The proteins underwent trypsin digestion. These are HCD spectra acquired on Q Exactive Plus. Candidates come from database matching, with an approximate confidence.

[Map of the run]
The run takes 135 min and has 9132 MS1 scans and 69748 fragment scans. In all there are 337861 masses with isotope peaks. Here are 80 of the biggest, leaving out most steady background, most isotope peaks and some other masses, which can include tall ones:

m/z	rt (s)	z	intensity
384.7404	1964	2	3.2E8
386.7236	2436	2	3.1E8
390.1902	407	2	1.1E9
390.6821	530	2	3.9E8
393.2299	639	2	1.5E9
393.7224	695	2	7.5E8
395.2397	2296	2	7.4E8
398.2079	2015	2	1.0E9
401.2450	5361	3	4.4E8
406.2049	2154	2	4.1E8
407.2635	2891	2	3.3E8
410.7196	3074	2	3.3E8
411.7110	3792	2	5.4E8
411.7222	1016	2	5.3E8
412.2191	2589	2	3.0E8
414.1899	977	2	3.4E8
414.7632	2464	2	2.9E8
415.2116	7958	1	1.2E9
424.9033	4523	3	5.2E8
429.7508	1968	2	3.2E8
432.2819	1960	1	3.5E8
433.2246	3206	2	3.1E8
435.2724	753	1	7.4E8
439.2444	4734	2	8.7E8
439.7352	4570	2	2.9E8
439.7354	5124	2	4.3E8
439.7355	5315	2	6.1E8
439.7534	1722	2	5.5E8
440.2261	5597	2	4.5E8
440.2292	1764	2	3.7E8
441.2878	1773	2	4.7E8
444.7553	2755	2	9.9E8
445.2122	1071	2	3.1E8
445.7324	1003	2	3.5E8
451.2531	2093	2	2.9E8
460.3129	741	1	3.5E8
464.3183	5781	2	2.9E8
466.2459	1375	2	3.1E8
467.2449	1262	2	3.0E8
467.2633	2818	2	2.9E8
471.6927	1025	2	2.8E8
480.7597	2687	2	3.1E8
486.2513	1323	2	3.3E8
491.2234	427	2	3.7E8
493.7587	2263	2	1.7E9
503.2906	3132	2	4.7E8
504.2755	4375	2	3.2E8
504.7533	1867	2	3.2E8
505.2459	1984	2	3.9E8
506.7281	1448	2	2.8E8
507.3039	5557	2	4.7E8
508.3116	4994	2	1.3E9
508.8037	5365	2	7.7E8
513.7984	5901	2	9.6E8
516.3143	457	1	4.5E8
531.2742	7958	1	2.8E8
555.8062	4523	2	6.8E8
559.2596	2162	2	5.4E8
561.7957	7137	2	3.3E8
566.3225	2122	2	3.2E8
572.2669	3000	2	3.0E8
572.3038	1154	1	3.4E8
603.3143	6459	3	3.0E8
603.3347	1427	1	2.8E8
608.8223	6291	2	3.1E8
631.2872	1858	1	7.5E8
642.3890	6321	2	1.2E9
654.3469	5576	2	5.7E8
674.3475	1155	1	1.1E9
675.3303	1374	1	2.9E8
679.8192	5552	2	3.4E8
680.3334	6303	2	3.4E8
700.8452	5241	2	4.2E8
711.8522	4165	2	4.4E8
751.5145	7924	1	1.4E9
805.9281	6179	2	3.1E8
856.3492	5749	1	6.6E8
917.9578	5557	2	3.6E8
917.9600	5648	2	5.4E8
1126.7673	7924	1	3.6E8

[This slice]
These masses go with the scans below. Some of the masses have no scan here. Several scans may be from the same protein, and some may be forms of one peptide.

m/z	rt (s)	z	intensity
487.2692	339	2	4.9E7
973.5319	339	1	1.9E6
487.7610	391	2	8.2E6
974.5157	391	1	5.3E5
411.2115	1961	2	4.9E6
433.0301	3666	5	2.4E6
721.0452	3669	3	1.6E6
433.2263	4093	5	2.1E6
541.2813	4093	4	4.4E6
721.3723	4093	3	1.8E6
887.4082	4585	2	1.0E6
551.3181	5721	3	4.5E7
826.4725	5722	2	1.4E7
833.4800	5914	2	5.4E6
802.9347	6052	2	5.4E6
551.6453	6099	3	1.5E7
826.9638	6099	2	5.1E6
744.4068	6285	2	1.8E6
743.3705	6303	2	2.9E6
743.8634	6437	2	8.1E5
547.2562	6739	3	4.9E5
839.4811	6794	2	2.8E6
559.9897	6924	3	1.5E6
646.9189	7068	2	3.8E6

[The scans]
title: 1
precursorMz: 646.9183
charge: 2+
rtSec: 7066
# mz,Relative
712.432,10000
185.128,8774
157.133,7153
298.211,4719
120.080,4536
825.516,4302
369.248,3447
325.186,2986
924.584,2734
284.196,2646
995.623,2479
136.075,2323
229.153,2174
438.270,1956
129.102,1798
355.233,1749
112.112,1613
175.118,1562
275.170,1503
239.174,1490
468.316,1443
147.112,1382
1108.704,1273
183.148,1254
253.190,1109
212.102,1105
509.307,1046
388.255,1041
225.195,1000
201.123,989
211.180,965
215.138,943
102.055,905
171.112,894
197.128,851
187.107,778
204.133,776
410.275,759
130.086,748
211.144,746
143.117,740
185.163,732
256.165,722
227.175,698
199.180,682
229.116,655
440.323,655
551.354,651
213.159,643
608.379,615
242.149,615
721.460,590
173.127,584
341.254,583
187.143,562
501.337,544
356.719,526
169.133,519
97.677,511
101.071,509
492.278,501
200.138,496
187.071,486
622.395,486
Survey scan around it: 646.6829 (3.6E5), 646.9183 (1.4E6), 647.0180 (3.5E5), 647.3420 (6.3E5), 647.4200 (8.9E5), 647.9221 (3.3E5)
Likeliest peptide: AILAVLPNLIAGK
Posterior probability: 99%
Assigned peaks: 129.10 -> y1-H2O, 130.09 -> y1-NH3, 143.12 -> int. AV-CO, 147.11 -> y1, 157.13 -> a2, 171.11 -> int. AV, 183.15 -> int. LP-CO, 185.13 -> b2, 185.16 -> int. VL-CO, 187.11 -> y2-NH3, 199.18 -> int. IL-CO, 204.13 -> y2, 211.14 -> int. LP, 212.10 -> int. PN, 213.16 -> int. VL, 227.18 -> int. IL, 242.15 -> int. IAG, 275.17 -> y3, 284.20 -> int. LAV, 298.21 -> b3, 325.19 -> int. LPN, 341.25 -> a4, 355.23 -> int. LIAG, 356.72 -> y7++, 369.25 -> b4, 388.26 -> y4, 438.27 -> int. LPNL, 440.32 -> a5, 468.32 -> b5, 501.34 -> y5, 509.31 -> int. PNLIA, 712.43 -> y7, 825.52 -> y8, 924.58 -> y9, 995.62 -> y10, 1108.70 -> y11

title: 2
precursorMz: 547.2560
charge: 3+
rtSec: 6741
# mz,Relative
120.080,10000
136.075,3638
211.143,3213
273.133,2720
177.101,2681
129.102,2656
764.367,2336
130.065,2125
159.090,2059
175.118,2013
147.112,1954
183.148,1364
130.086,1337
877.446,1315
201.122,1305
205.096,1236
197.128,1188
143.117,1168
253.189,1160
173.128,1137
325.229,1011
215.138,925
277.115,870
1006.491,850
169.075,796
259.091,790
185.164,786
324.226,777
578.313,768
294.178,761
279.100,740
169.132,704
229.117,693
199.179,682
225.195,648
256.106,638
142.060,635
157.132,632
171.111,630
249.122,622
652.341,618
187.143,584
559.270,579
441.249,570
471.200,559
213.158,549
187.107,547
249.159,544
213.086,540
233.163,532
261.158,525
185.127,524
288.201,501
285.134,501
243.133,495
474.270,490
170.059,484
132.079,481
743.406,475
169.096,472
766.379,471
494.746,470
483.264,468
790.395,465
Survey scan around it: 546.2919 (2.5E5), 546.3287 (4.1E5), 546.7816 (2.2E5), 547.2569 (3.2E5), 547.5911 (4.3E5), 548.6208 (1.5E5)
Likeliest peptide: NWGFEELGEHFFK
Posterior probability: 99%
Assigned peaks: 120.08 -> imm F, 129.10 -> y1-H2O, 130.09 -> y1-NH3, 147.11 -> y1, 159.09 -> imm W, 273.13 -> a2, 294.18 -> y2, 441.25 -> y3, 494.75 -> y8-H2O++, 559.27 -> y9-H2O++, 578.31 -> y4, 764.37 -> y6, 877.45 -> y7, 1006.49 -> y8

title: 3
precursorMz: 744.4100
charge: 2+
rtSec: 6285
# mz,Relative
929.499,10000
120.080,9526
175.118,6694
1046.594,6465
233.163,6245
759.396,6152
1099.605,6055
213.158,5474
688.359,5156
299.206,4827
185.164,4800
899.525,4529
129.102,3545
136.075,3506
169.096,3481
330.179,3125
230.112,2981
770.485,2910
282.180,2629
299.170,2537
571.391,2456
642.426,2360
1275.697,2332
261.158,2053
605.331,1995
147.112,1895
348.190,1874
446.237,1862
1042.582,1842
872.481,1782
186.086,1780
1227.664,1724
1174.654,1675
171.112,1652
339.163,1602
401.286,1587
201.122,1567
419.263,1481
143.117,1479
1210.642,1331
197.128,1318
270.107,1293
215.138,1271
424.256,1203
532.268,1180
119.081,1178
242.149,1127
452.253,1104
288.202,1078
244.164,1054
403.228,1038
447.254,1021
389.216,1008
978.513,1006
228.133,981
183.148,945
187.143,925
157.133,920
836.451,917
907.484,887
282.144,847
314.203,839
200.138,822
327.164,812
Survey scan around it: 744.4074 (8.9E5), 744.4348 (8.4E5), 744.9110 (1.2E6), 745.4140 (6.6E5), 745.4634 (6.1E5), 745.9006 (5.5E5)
Likeliest peptide: FIQGLGLAGVEIDR
Posterior probability: 90%
Assigned peaks: 120.08 -> imm F, 143.12 -> int. GL-CO, 171.11 -> int. GL, 175.12 -> y1, 186.09 -> int. QG, 228.13 -> int. GLG, 233.16 -> a2, 242.15 -> int. IQ, 261.16 -> b2, 299.17 -> int. IQG, 389.22 -> b3, 403.23 -> y3, 446.24 -> b4, 532.27 -> y4, 605.33 -> y12-H2O++, 688.36 -> y6, 759.40 -> y7, 872.48 -> y8, 929.50 -> y9, 1042.58 -> y10, 1099.61 -> y11, 1210.64 -> y12-NH3, 1227.66 -> y12

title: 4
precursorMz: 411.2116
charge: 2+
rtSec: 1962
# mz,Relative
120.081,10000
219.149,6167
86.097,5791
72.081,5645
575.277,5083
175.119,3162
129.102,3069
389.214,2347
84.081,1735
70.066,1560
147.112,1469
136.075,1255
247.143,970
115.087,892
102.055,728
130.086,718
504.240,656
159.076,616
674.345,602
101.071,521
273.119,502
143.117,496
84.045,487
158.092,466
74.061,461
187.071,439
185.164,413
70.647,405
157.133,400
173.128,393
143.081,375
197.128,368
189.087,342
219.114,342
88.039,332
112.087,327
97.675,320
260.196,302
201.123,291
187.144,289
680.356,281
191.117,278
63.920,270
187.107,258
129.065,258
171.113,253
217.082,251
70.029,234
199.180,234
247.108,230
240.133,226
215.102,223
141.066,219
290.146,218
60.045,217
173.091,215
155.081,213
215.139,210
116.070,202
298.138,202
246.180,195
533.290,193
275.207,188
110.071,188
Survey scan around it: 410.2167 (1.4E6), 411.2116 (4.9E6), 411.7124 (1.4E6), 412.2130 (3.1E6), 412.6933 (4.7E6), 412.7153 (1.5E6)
Likeliest peptide: FVADVDR
Posterior probability: 95%
Assigned peaks: 72.08 -> imm V, 88.04 -> imm D, 112.09 -> imm R-NH3, 120.08 -> imm F, 143.12 -> int. VA-CO, 158.09 -> y1-NH3, 159.08 -> int. AD-CO, 171.11 -> int. VA, 175.12 -> y1, 187.07 -> int. AD, 187.11 -> int. DV-CO, 215.10 -> int. DV, 219.15 -> a2, 247.14 -> b2, 273.12 -> y2-NH3, 290.15 -> y2, 389.21 -> y3, 504.24 -> y4, 575.28 -> y5, 674.35 -> y6

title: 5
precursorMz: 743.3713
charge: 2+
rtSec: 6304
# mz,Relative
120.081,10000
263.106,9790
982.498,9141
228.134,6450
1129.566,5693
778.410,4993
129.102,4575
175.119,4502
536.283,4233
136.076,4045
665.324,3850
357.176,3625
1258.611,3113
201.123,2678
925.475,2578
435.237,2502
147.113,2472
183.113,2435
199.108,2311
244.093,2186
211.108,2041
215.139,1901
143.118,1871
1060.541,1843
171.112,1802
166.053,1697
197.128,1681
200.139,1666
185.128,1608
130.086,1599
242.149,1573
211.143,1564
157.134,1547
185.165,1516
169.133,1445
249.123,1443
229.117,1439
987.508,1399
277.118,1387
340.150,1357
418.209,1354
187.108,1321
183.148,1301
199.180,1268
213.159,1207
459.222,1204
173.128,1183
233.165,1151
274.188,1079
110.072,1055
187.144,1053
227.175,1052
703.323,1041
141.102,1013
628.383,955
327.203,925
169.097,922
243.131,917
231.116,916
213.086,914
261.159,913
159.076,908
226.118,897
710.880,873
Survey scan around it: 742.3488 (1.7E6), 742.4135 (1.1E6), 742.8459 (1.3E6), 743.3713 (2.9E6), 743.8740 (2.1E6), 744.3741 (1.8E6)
Likeliest peptide: LNEFGFLETPYR
Posterior probability: 99%
Assigned peaks: 120.08 -> imm F, 136.08 -> imm Y, 171.11 -> int. TP-CO, 175.12 -> y1, 199.11 -> int. TP, 200.14 -> a2, 211.11 -> b2-NH3, 228.13 -> b2, 233.17 -> int. FL-CO, 244.09 -> int. NE, 249.12 -> int. EF-CO, 261.16 -> int. FL, 277.12 -> int. EF, 340.15 -> b3-NH3, 357.18 -> b3, 418.21 -> y3-NH3, 435.24 -> y3, 536.28 -> y4, 665.32 -> y5, 778.41 -> y6, 925.48 -> y7, 982.50 -> y8, 1129.57 -> y9, 1258.61 -> y10

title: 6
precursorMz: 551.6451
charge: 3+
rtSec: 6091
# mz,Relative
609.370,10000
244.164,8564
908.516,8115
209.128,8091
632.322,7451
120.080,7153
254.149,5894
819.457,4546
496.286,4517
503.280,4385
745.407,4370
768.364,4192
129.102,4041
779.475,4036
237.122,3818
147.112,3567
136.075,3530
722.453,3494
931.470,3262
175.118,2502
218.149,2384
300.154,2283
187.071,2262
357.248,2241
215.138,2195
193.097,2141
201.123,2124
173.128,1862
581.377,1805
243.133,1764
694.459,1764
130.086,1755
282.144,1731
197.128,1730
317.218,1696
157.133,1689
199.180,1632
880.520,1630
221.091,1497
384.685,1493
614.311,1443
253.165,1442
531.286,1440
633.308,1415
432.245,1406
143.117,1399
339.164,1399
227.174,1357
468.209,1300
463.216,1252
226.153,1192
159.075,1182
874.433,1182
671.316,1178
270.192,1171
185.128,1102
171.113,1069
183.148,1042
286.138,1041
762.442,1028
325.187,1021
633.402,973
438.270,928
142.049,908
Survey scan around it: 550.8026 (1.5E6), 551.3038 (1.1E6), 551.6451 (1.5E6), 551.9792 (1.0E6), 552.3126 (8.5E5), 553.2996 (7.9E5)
Likeliest peptide: LRPELLGEIQ(+0.98)ADVAK
Posterior probability: 99%
Assigned peaks: 129.10 -> y1-H2O, 130.09 -> y1-NH3, 143.12 -> int. LG-CO, 147.11 -> y1, 159.08 -> int. GE-CO, 171.11 -> int. LG, 175.12 -> b3-H2O++, 187.07 -> int. GE, 199.18 -> int. LL-CO, 201.12 -> y2-NH3, 215.14 -> int. EL-CO, 218.15 -> y2, 227.17 -> int. LL, 243.13 -> int. EL, 253.17 -> b2-NH3, 270.19 -> b2, 282.14 -> int. LGE-H2O, 286.14 -> int. ADV, 300.15 -> int. LGE, 317.22 -> y3, 432.25 -> y4, 496.29 -> b4, 503.28 -> y5, 581.38 -> a5, 609.37 -> b5, 614.31 -> y6-H2O, 632.32 -> y6, 694.46 -> a6, 722.45 -> b6, 745.41 -> y7, 762.44 -> b7-NH3, 779.48 -> b7, 880.52 -> a8, 908.52 -> b8, 931.47 -> y9

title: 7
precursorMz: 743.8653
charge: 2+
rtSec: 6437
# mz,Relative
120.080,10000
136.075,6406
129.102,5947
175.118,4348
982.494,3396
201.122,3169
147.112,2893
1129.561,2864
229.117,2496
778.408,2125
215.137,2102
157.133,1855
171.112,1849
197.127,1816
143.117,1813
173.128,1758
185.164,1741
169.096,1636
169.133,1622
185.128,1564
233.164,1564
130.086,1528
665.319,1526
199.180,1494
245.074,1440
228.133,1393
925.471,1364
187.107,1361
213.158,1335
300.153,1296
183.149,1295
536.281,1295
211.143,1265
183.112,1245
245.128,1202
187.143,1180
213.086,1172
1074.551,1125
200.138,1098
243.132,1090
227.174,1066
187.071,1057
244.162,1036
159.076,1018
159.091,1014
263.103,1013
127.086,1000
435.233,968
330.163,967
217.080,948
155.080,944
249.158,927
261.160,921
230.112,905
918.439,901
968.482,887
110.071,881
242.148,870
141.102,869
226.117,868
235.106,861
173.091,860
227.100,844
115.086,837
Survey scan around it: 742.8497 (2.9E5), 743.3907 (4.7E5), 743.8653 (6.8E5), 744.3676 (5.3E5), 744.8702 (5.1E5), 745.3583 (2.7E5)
Against scan 5, the neutral mass is about 0.99 Da heavier. Shared peaks include scan 5's y1, y3, y4, y5, y6, y7, y8 and y9. Moved by the same mass: scan 5's b2 to 229.12.
Likeliest peptide: LN(+0.98)EFGFLETPYR
Posterior probability: 98%
Assigned peaks: 120.08 -> imm F, 136.08 -> imm Y, 175.12 -> y1, 201.12 -> a2, 229.12 -> b2, 330.16 -> a3, 435.23 -> y3, 536.28 -> y4, 665.32 -> y5, 778.41 -> y6, 925.47 -> y7, 982.49 -> y8, 1129.56 -> y9

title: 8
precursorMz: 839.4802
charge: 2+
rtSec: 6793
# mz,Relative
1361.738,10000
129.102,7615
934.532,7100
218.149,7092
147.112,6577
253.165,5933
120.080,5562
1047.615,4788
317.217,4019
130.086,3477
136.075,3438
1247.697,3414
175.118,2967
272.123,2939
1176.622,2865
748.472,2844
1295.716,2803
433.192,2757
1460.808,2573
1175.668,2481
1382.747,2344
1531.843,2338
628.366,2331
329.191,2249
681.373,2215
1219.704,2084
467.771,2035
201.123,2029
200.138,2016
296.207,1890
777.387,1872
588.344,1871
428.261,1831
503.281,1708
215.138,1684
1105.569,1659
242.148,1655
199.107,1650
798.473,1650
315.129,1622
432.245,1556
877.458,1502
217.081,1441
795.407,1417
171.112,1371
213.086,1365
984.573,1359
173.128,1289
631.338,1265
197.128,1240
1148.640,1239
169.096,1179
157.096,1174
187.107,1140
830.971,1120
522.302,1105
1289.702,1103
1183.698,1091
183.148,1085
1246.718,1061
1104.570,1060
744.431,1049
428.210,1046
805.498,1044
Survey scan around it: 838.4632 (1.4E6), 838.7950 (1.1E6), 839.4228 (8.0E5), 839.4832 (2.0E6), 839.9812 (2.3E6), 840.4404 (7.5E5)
Against scan 6, this peptide measures about 25.03 Da heavier. Shared peaks include that scan's y1, y2, y3, y4 and y5.
Likeliest peptide: (+26.02)-LRPELLGEIQADVAK
Posterior probability: 60%
Assigned peaks: 129.10 -> y1-H2O, 130.09 -> y1-NH3, 147.11 -> y1, 171.11 -> int. LG, 200.14 -> y2-H2O, 201.12 -> y2-NH3, 218.15 -> y2, 242.15 -> int. IQ, 296.21 -> b2, 315.13 -> int. QAD, 317.22 -> y3, 428.21 -> int. GEIQ, 432.25 -> y4, 467.77 -> b8++, 503.28 -> y5, 522.30 -> b4, 588.34 -> b10++, 631.34 -> y6, 681.37 -> b12++, 748.47 -> b6, 805.50 -> b7, 830.97 -> parent-NH3++, 934.53 -> b8, 1047.62 -> b9, 1175.67 -> b10, 1246.72 -> b11, 1361.74 -> b12, 1382.75 -> y13, 1460.81 -> b13, 1531.84 -> b14

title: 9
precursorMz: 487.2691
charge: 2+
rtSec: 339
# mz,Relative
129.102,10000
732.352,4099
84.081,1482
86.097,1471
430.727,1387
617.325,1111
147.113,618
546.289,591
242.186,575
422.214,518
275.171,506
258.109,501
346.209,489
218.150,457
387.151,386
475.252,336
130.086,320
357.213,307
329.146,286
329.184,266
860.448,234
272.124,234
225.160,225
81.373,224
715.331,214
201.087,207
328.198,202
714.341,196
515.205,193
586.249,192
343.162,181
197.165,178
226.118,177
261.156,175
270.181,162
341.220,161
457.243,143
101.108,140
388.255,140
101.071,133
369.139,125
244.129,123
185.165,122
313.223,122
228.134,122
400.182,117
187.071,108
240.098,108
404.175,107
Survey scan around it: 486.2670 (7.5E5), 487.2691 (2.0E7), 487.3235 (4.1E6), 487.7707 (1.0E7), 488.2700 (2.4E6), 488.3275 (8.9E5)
Likeliest peptide: LKDAAEQAK
Posterior probability: 99%
Assigned peaks: 84.08 -> imm K-NH3, 86.10 -> imm L/I, 101.07 -> imm Q, 101.11 -> imm K, 129.10 -> y1-H2O, 130.09 -> y1-NH3, 147.11 -> y1, 187.07 -> int. DA, 201.09 -> int. AE, 218.15 -> y2, 225.16 -> b2-NH3, 240.10 -> int. EQ-H2O, 242.19 -> b2, 244.13 -> int. KD, 258.11 -> int. EQ, 272.12 -> int. AAE, 328.20 -> y3-H2O, 329.15 -> int. AEQ, 329.18 -> y3-NH3, 346.21 -> y3, 357.21 -> b3, 387.15 -> int. DAAE, 400.18 -> int. AAEQ, 422.21 -> y8-NH3++, 430.73 -> y8++, 457.24 -> y4-H2O, 475.25 -> y4, 546.29 -> y5, 617.33 -> y6, 714.34 -> y7-H2O, 715.33 -> y7-NH3, 732.35 -> y7, 860.45 -> y8

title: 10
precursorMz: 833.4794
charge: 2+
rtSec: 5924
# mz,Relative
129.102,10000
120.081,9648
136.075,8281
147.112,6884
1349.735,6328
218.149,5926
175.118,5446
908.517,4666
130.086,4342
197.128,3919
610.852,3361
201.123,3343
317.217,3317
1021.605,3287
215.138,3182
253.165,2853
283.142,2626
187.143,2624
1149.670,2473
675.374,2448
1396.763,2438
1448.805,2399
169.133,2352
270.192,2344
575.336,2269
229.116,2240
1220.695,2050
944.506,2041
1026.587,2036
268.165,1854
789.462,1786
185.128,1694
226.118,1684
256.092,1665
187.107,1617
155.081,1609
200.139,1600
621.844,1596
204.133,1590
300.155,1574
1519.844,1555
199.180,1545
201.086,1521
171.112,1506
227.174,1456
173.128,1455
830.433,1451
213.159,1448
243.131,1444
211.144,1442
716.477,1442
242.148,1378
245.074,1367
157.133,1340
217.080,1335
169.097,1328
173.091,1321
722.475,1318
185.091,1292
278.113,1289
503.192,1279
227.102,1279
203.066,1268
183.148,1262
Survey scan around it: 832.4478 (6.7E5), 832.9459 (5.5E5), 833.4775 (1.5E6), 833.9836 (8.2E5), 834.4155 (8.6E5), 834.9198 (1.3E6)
Likeliest peptide: unidentified

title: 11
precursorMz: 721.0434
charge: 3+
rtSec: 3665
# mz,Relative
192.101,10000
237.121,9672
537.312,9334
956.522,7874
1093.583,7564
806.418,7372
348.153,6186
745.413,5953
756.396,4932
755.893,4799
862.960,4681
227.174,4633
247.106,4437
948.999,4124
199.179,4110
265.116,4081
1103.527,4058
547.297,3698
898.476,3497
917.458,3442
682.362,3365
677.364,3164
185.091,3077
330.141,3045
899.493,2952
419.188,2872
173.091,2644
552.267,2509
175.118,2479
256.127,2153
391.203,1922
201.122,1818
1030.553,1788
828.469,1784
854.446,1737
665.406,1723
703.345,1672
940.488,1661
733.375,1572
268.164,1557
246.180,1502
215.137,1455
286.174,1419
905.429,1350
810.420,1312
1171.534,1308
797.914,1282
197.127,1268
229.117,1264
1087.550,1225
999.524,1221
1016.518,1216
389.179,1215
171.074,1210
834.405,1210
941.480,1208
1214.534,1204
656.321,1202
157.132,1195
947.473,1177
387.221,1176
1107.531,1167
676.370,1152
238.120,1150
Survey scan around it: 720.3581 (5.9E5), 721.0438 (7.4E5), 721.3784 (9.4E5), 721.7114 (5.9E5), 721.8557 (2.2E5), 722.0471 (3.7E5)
Likeliest peptide: YTTALTFGNVHGAYKPGHVK
Posterior probability: 99%
Assigned peaks: 173.09 -> int. TA, 197.13 -> int. LT-H2O, 215.14 -> int. LT, 237.12 -> a2, 246.18 -> y2, 247.11 -> b2-H2O, 265.12 -> b2, 268.16 -> int. TAL-H2O, 286.17 -> int. TAL, 348.15 -> b3-H2O, 387.22 -> int. TTAL, 391.20 -> int. PGHV, 419.19 -> b4-H2O, 537.31 -> y5, 547.30 -> y10++, 665.41 -> y6, 682.36 -> y13++, 755.89 -> y14++, 756.40 -> y14++ isotope, 797.91 -> y15-NH3++, 806.42 -> y15++, 828.47 -> y7, 854.45 -> y16-NH3++, 862.96 -> y16++, 898.48 -> y17++, 899.49 -> y8, 940.49 -> y18-NH3++, 949.00 -> y18++, 956.52 -> y9, 999.52 -> y19++, 1093.58 -> y10

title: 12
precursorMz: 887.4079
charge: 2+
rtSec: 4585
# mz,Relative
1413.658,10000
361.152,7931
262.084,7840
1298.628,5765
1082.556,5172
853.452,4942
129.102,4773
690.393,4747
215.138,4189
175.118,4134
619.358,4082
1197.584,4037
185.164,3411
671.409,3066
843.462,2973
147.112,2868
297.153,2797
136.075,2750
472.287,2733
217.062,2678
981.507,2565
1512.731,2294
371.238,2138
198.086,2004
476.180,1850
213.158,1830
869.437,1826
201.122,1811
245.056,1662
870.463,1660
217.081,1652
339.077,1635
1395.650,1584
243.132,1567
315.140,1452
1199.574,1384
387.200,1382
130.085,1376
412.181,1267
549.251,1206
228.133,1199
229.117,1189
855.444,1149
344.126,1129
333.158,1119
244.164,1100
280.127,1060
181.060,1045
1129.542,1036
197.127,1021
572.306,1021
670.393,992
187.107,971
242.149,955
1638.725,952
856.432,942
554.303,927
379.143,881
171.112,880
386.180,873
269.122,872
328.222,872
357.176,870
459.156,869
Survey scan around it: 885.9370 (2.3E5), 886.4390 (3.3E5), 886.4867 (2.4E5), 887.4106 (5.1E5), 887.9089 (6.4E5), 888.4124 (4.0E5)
Likeliest peptide: M(+15.99)NVDTDTQYAFTRPV
Posterior probability: 99%
Assigned peaks: 136.08 -> imm Y, 197.13 -> y2-H2O, 198.09 -> b2-CH4SO, 215.14 -> y2, 217.08 -> int. DT, 245.06 -> b2-NH3, 262.08 -> b2, 297.15 -> b3-CH4SO, 333.16 -> a3, 344.13 -> b3-NH3, 361.15 -> b3, 371.24 -> y3, 412.18 -> b4-CH4SO, 459.16 -> b4-NH3, 472.29 -> y4, 476.18 -> b4, 619.36 -> y5, 690.39 -> y6, 853.45 -> y7, 981.51 -> y8, 1082.56 -> y9, 1197.58 -> y10, 1298.63 -> y11, 1395.65 -> y12-H2O, 1413.66 -> y12, 1512.73 -> y13, 1638.73 -> b14-H2O

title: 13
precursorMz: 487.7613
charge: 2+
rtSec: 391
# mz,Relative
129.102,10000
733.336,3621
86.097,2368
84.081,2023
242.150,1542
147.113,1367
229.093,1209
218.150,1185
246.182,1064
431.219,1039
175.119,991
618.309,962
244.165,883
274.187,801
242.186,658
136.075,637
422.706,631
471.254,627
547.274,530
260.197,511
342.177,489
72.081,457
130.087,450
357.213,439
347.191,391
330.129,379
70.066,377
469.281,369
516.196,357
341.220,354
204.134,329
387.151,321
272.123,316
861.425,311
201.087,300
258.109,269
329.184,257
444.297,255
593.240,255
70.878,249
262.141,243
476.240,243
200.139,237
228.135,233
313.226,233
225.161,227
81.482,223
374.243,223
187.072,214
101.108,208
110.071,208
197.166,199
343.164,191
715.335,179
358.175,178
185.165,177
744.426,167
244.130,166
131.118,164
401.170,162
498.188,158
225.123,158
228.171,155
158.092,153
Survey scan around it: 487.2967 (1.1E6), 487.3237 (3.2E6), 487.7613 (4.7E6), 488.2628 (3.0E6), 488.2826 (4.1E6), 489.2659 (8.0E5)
Against scan 9, this peptide measures about 0.98 Da heavier. Shared peaks include scan 9's b2, b3, y1 and y2. Moved by the same mass: that scan's y3 to 347.19, y5 to 547.27, y6 to 618.31, y7 to 733.34, y8 to 861.43.
Likeliest peptide: LKDAAEQ(+0.98)AK
Posterior probability: 99%
Assigned peaks: 84.08 -> imm K-NH3, 86.10 -> imm L/I, 101.11 -> imm K, 129.10 -> y1-H2O, 130.09 -> y1-NH3, 147.11 -> y1, 200.14 -> y2-H2O, 218.15 -> y2, 225.16 -> b2-NH3, 242.19 -> b2, 258.11 -> int. DAA, 272.12 -> int. AAE, 329.18 -> y3-H2O, 330.13 -> int. AEQ(+0.98), 347.19 -> y3, 357.21 -> b3, 387.15 -> int. DAAE, 401.17 -> int. AAEQ(+0.98), 422.71 -> y8-NH3++, 431.22 -> y8++, 547.27 -> y5, 618.31 -> y6, 733.34 -> y7, 861.43 -> y8

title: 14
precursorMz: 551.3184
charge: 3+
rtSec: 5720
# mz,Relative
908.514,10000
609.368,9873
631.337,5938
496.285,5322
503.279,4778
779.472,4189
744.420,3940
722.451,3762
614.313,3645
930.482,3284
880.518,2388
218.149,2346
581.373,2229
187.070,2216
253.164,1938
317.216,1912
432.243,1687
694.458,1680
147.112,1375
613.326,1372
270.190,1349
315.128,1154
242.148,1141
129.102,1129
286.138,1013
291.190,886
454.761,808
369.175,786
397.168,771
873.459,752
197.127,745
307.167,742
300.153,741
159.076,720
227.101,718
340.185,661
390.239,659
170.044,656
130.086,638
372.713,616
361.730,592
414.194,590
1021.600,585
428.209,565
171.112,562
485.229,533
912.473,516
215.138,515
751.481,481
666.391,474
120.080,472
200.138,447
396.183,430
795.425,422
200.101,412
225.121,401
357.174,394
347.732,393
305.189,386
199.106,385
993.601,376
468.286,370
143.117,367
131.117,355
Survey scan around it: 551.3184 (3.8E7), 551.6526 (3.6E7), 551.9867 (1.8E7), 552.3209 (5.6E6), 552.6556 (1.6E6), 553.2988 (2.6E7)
Compared with scan 6, this peptide measures about 0.98 Da lighter. Recurring here: scan 6's b6, b7, b8, y1, y2, y3, y4 and y5. Moved by the same mass: that scan's y6 to 631.34, y7 to 744.42, y9 to 930.48.
Likeliest peptide: LRPELLGEIQADVAK
Posterior probability: 99%
Assigned peaks: 129.10 -> y1-H2O, 130.09 -> y1-NH3, 143.12 -> int. LG-CO, 147.11 -> y1, 159.08 -> int. GE-CO, 171.11 -> int. LG, 187.07 -> int. GE, 199.11 -> int. PE-CO, 200.10 -> int. QA, 200.14 -> y2-H2O, 218.15 -> y2, 227.10 -> int. PE, 242.15 -> int. IQ, 253.16 -> b2-NH3, 270.19 -> b2, 286.14 -> int. ADV, 300.15 -> int. LGE, 305.19 -> b5++, 307.17 -> y6-H2O++, 315.13 -> int. QAD, 317.22 -> y3, 340.19 -> int. PEL, 357.17 -> int. ADVA, 361.73 -> b6++, 372.71 -> y7++, 390.24 -> b7++, 414.19 -> int. QADV, 428.21 -> int. GEIQ, 432.24 -> y4, 454.76 -> b8++, 496.29 -> b4, 503.28 -> y5, 581.37 -> a5, 609.37 -> b5, 613.33 -> y6-H2O, 614.31 -> y6-NH3, 631.34 -> y6, 694.46 -> a6, 722.45 -> b6, 744.42 -> y7, 751.48 -> a7, 779.47 -> b7, 873.46 -> y8, 880.52 -> a8, 908.51 -> b8, 912.47 -> y9-H2O, 930.48 -> y9, 993.60 -> a9, 1021.60 -> b9

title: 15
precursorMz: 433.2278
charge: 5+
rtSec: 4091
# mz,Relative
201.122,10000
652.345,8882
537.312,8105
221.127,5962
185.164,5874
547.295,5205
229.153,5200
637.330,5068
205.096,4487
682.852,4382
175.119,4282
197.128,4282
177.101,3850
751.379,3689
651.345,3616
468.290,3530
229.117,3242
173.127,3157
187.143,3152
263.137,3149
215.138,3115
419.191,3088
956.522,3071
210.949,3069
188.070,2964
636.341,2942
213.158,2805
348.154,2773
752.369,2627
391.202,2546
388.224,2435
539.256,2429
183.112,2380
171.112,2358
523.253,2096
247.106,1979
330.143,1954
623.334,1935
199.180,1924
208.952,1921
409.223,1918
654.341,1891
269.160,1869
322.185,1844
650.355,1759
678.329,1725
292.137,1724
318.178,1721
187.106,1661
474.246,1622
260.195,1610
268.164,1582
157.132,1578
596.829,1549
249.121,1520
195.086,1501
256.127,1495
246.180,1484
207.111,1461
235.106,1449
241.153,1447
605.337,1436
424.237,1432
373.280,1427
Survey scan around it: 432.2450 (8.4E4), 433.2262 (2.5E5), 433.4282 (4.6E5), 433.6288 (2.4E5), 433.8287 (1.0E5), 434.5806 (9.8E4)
Compared with scan 11, the neutral mass is about 0.99 Da heavier. The peaks in common include scan 11's y2, y5, y9 and y10++. Shifted by that mass, divided by the ion's charge: scan 11's y13++ to 682.85.
Likeliest peptide: YTTALTFGN(+0.98)VHGAYKPGHVK
Posterior probability: 90%
Assigned peaks: 229.15 -> y2-NH3, 246.18 -> y2, 247.11 -> b2-H2O, 269.16 -> y5++, 292.14 -> int. PGH, 348.15 -> b3-H2O, 419.19 -> b4-H2O, 537.31 -> y5, 547.30 -> y10++, 596.83 -> y11++, 654.34 -> y12++, 682.85 -> y13++, 956.52 -> y9

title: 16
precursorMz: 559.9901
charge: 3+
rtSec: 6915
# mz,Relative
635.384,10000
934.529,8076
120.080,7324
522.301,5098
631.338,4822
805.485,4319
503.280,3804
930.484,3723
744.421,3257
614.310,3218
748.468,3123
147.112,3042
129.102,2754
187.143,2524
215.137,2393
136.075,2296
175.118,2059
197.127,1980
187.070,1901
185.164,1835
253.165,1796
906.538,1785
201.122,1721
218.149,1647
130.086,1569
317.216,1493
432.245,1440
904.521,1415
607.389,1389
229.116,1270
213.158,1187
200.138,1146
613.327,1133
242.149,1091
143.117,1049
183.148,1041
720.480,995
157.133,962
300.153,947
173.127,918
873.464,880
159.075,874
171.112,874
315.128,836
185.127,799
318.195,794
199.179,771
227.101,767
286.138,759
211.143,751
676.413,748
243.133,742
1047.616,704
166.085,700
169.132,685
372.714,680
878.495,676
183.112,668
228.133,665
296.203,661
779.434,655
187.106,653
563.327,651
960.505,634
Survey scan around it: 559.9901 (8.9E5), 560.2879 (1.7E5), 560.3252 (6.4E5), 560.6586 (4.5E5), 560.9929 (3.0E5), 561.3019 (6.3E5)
Compared with scan 14, this peptide measures about 26.02 Da heavier. The peaks in common include that scan's y3, y4, y5, y6, y7, y7++, y8 and y9. Moved by the same mass, divided by the ion's charge: scan 14's b2 to 296.20, b4 to 522.30, b5 to 635.38, b5++ to 318.20, b6 to 748.47.
Likeliest peptide: (+26.02)-LRPELLGEIQADVAK
Posterior probability: 75%
Assigned peaks: 129.10 -> y1-H2O, 130.09 -> y1-NH3, 143.12 -> int. LG-CO, 147.11 -> y1, 159.08 -> int. GE-CO, 171.11 -> int. LG, 187.07 -> int. GE, 200.14 -> y2-H2O, 201.12 -> y2-NH3, 215.14 -> int. EL-CO, 218.15 -> y2, 227.10 -> int. PE, 242.15 -> int. IQ, 243.13 -> int. EL, 286.14 -> int. ADV, 296.20 -> b2, 300.15 -> int. LGE, 315.13 -> int. QAD, 317.22 -> y3, 318.20 -> b5++, 372.71 -> y7++, 432.25 -> y4, 503.28 -> y5, 522.30 -> b4, 607.39 -> a5, 613.33 -> y6-H2O, 614.31 -> y6-NH3, 631.34 -> y6, 635.38 -> b5, 744.42 -> y7, 748.47 -> b6, 805.49 -> b7, 873.46 -> y8, 906.54 -> a8, 930.48 -> y9, 934.53 -> b8, 1047.62 -> b9

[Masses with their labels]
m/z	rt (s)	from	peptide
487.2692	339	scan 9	LKDAAEQAK
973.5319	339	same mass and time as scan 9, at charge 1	LKDAAEQAK
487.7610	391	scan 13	LKDAAEQ(+0.98)AK
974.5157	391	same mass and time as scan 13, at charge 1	LKDAAEQ(+0.98)AK
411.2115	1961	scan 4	FVADVDR
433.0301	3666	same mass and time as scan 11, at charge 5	YTTALTFGNVHGAYKPGHVK
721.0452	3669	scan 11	YTTALTFGNVHGAYKPGHVK
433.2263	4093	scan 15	YTTALTFGN(+0.98)VHGAYKPGHVK
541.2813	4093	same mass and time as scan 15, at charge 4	YTTALTFGN(+0.98)VHGAYKPGHVK
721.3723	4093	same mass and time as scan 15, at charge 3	YTTALTFGN(+0.98)VHGAYKPGHVK
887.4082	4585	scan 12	M(+15.99)NVDTDTQYAFTRPV
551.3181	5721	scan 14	LRPELLGEIQADVAK
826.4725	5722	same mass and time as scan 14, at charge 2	LRPELLGEIQADVAK
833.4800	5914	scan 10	unknown
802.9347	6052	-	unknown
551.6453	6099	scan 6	LRPELLGEIQ(+0.98)ADVAK
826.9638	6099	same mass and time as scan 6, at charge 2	LRPELLGEIQ(+0.98)ADVAK
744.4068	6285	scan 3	FIQGLGLAGVEIDR
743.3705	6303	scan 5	LNEFGFLETPYR
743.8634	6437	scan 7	LN(+0.98)EFGFLETPYR
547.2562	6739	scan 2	NWGFEELGEHFFK
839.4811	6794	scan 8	(+26.02)-LRPELLGEIQADVAK (uncertain)
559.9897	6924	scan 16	(+26.02)-LRPELLGEIQADVAK (uncertain)
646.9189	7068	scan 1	AILAVLPNLIAGK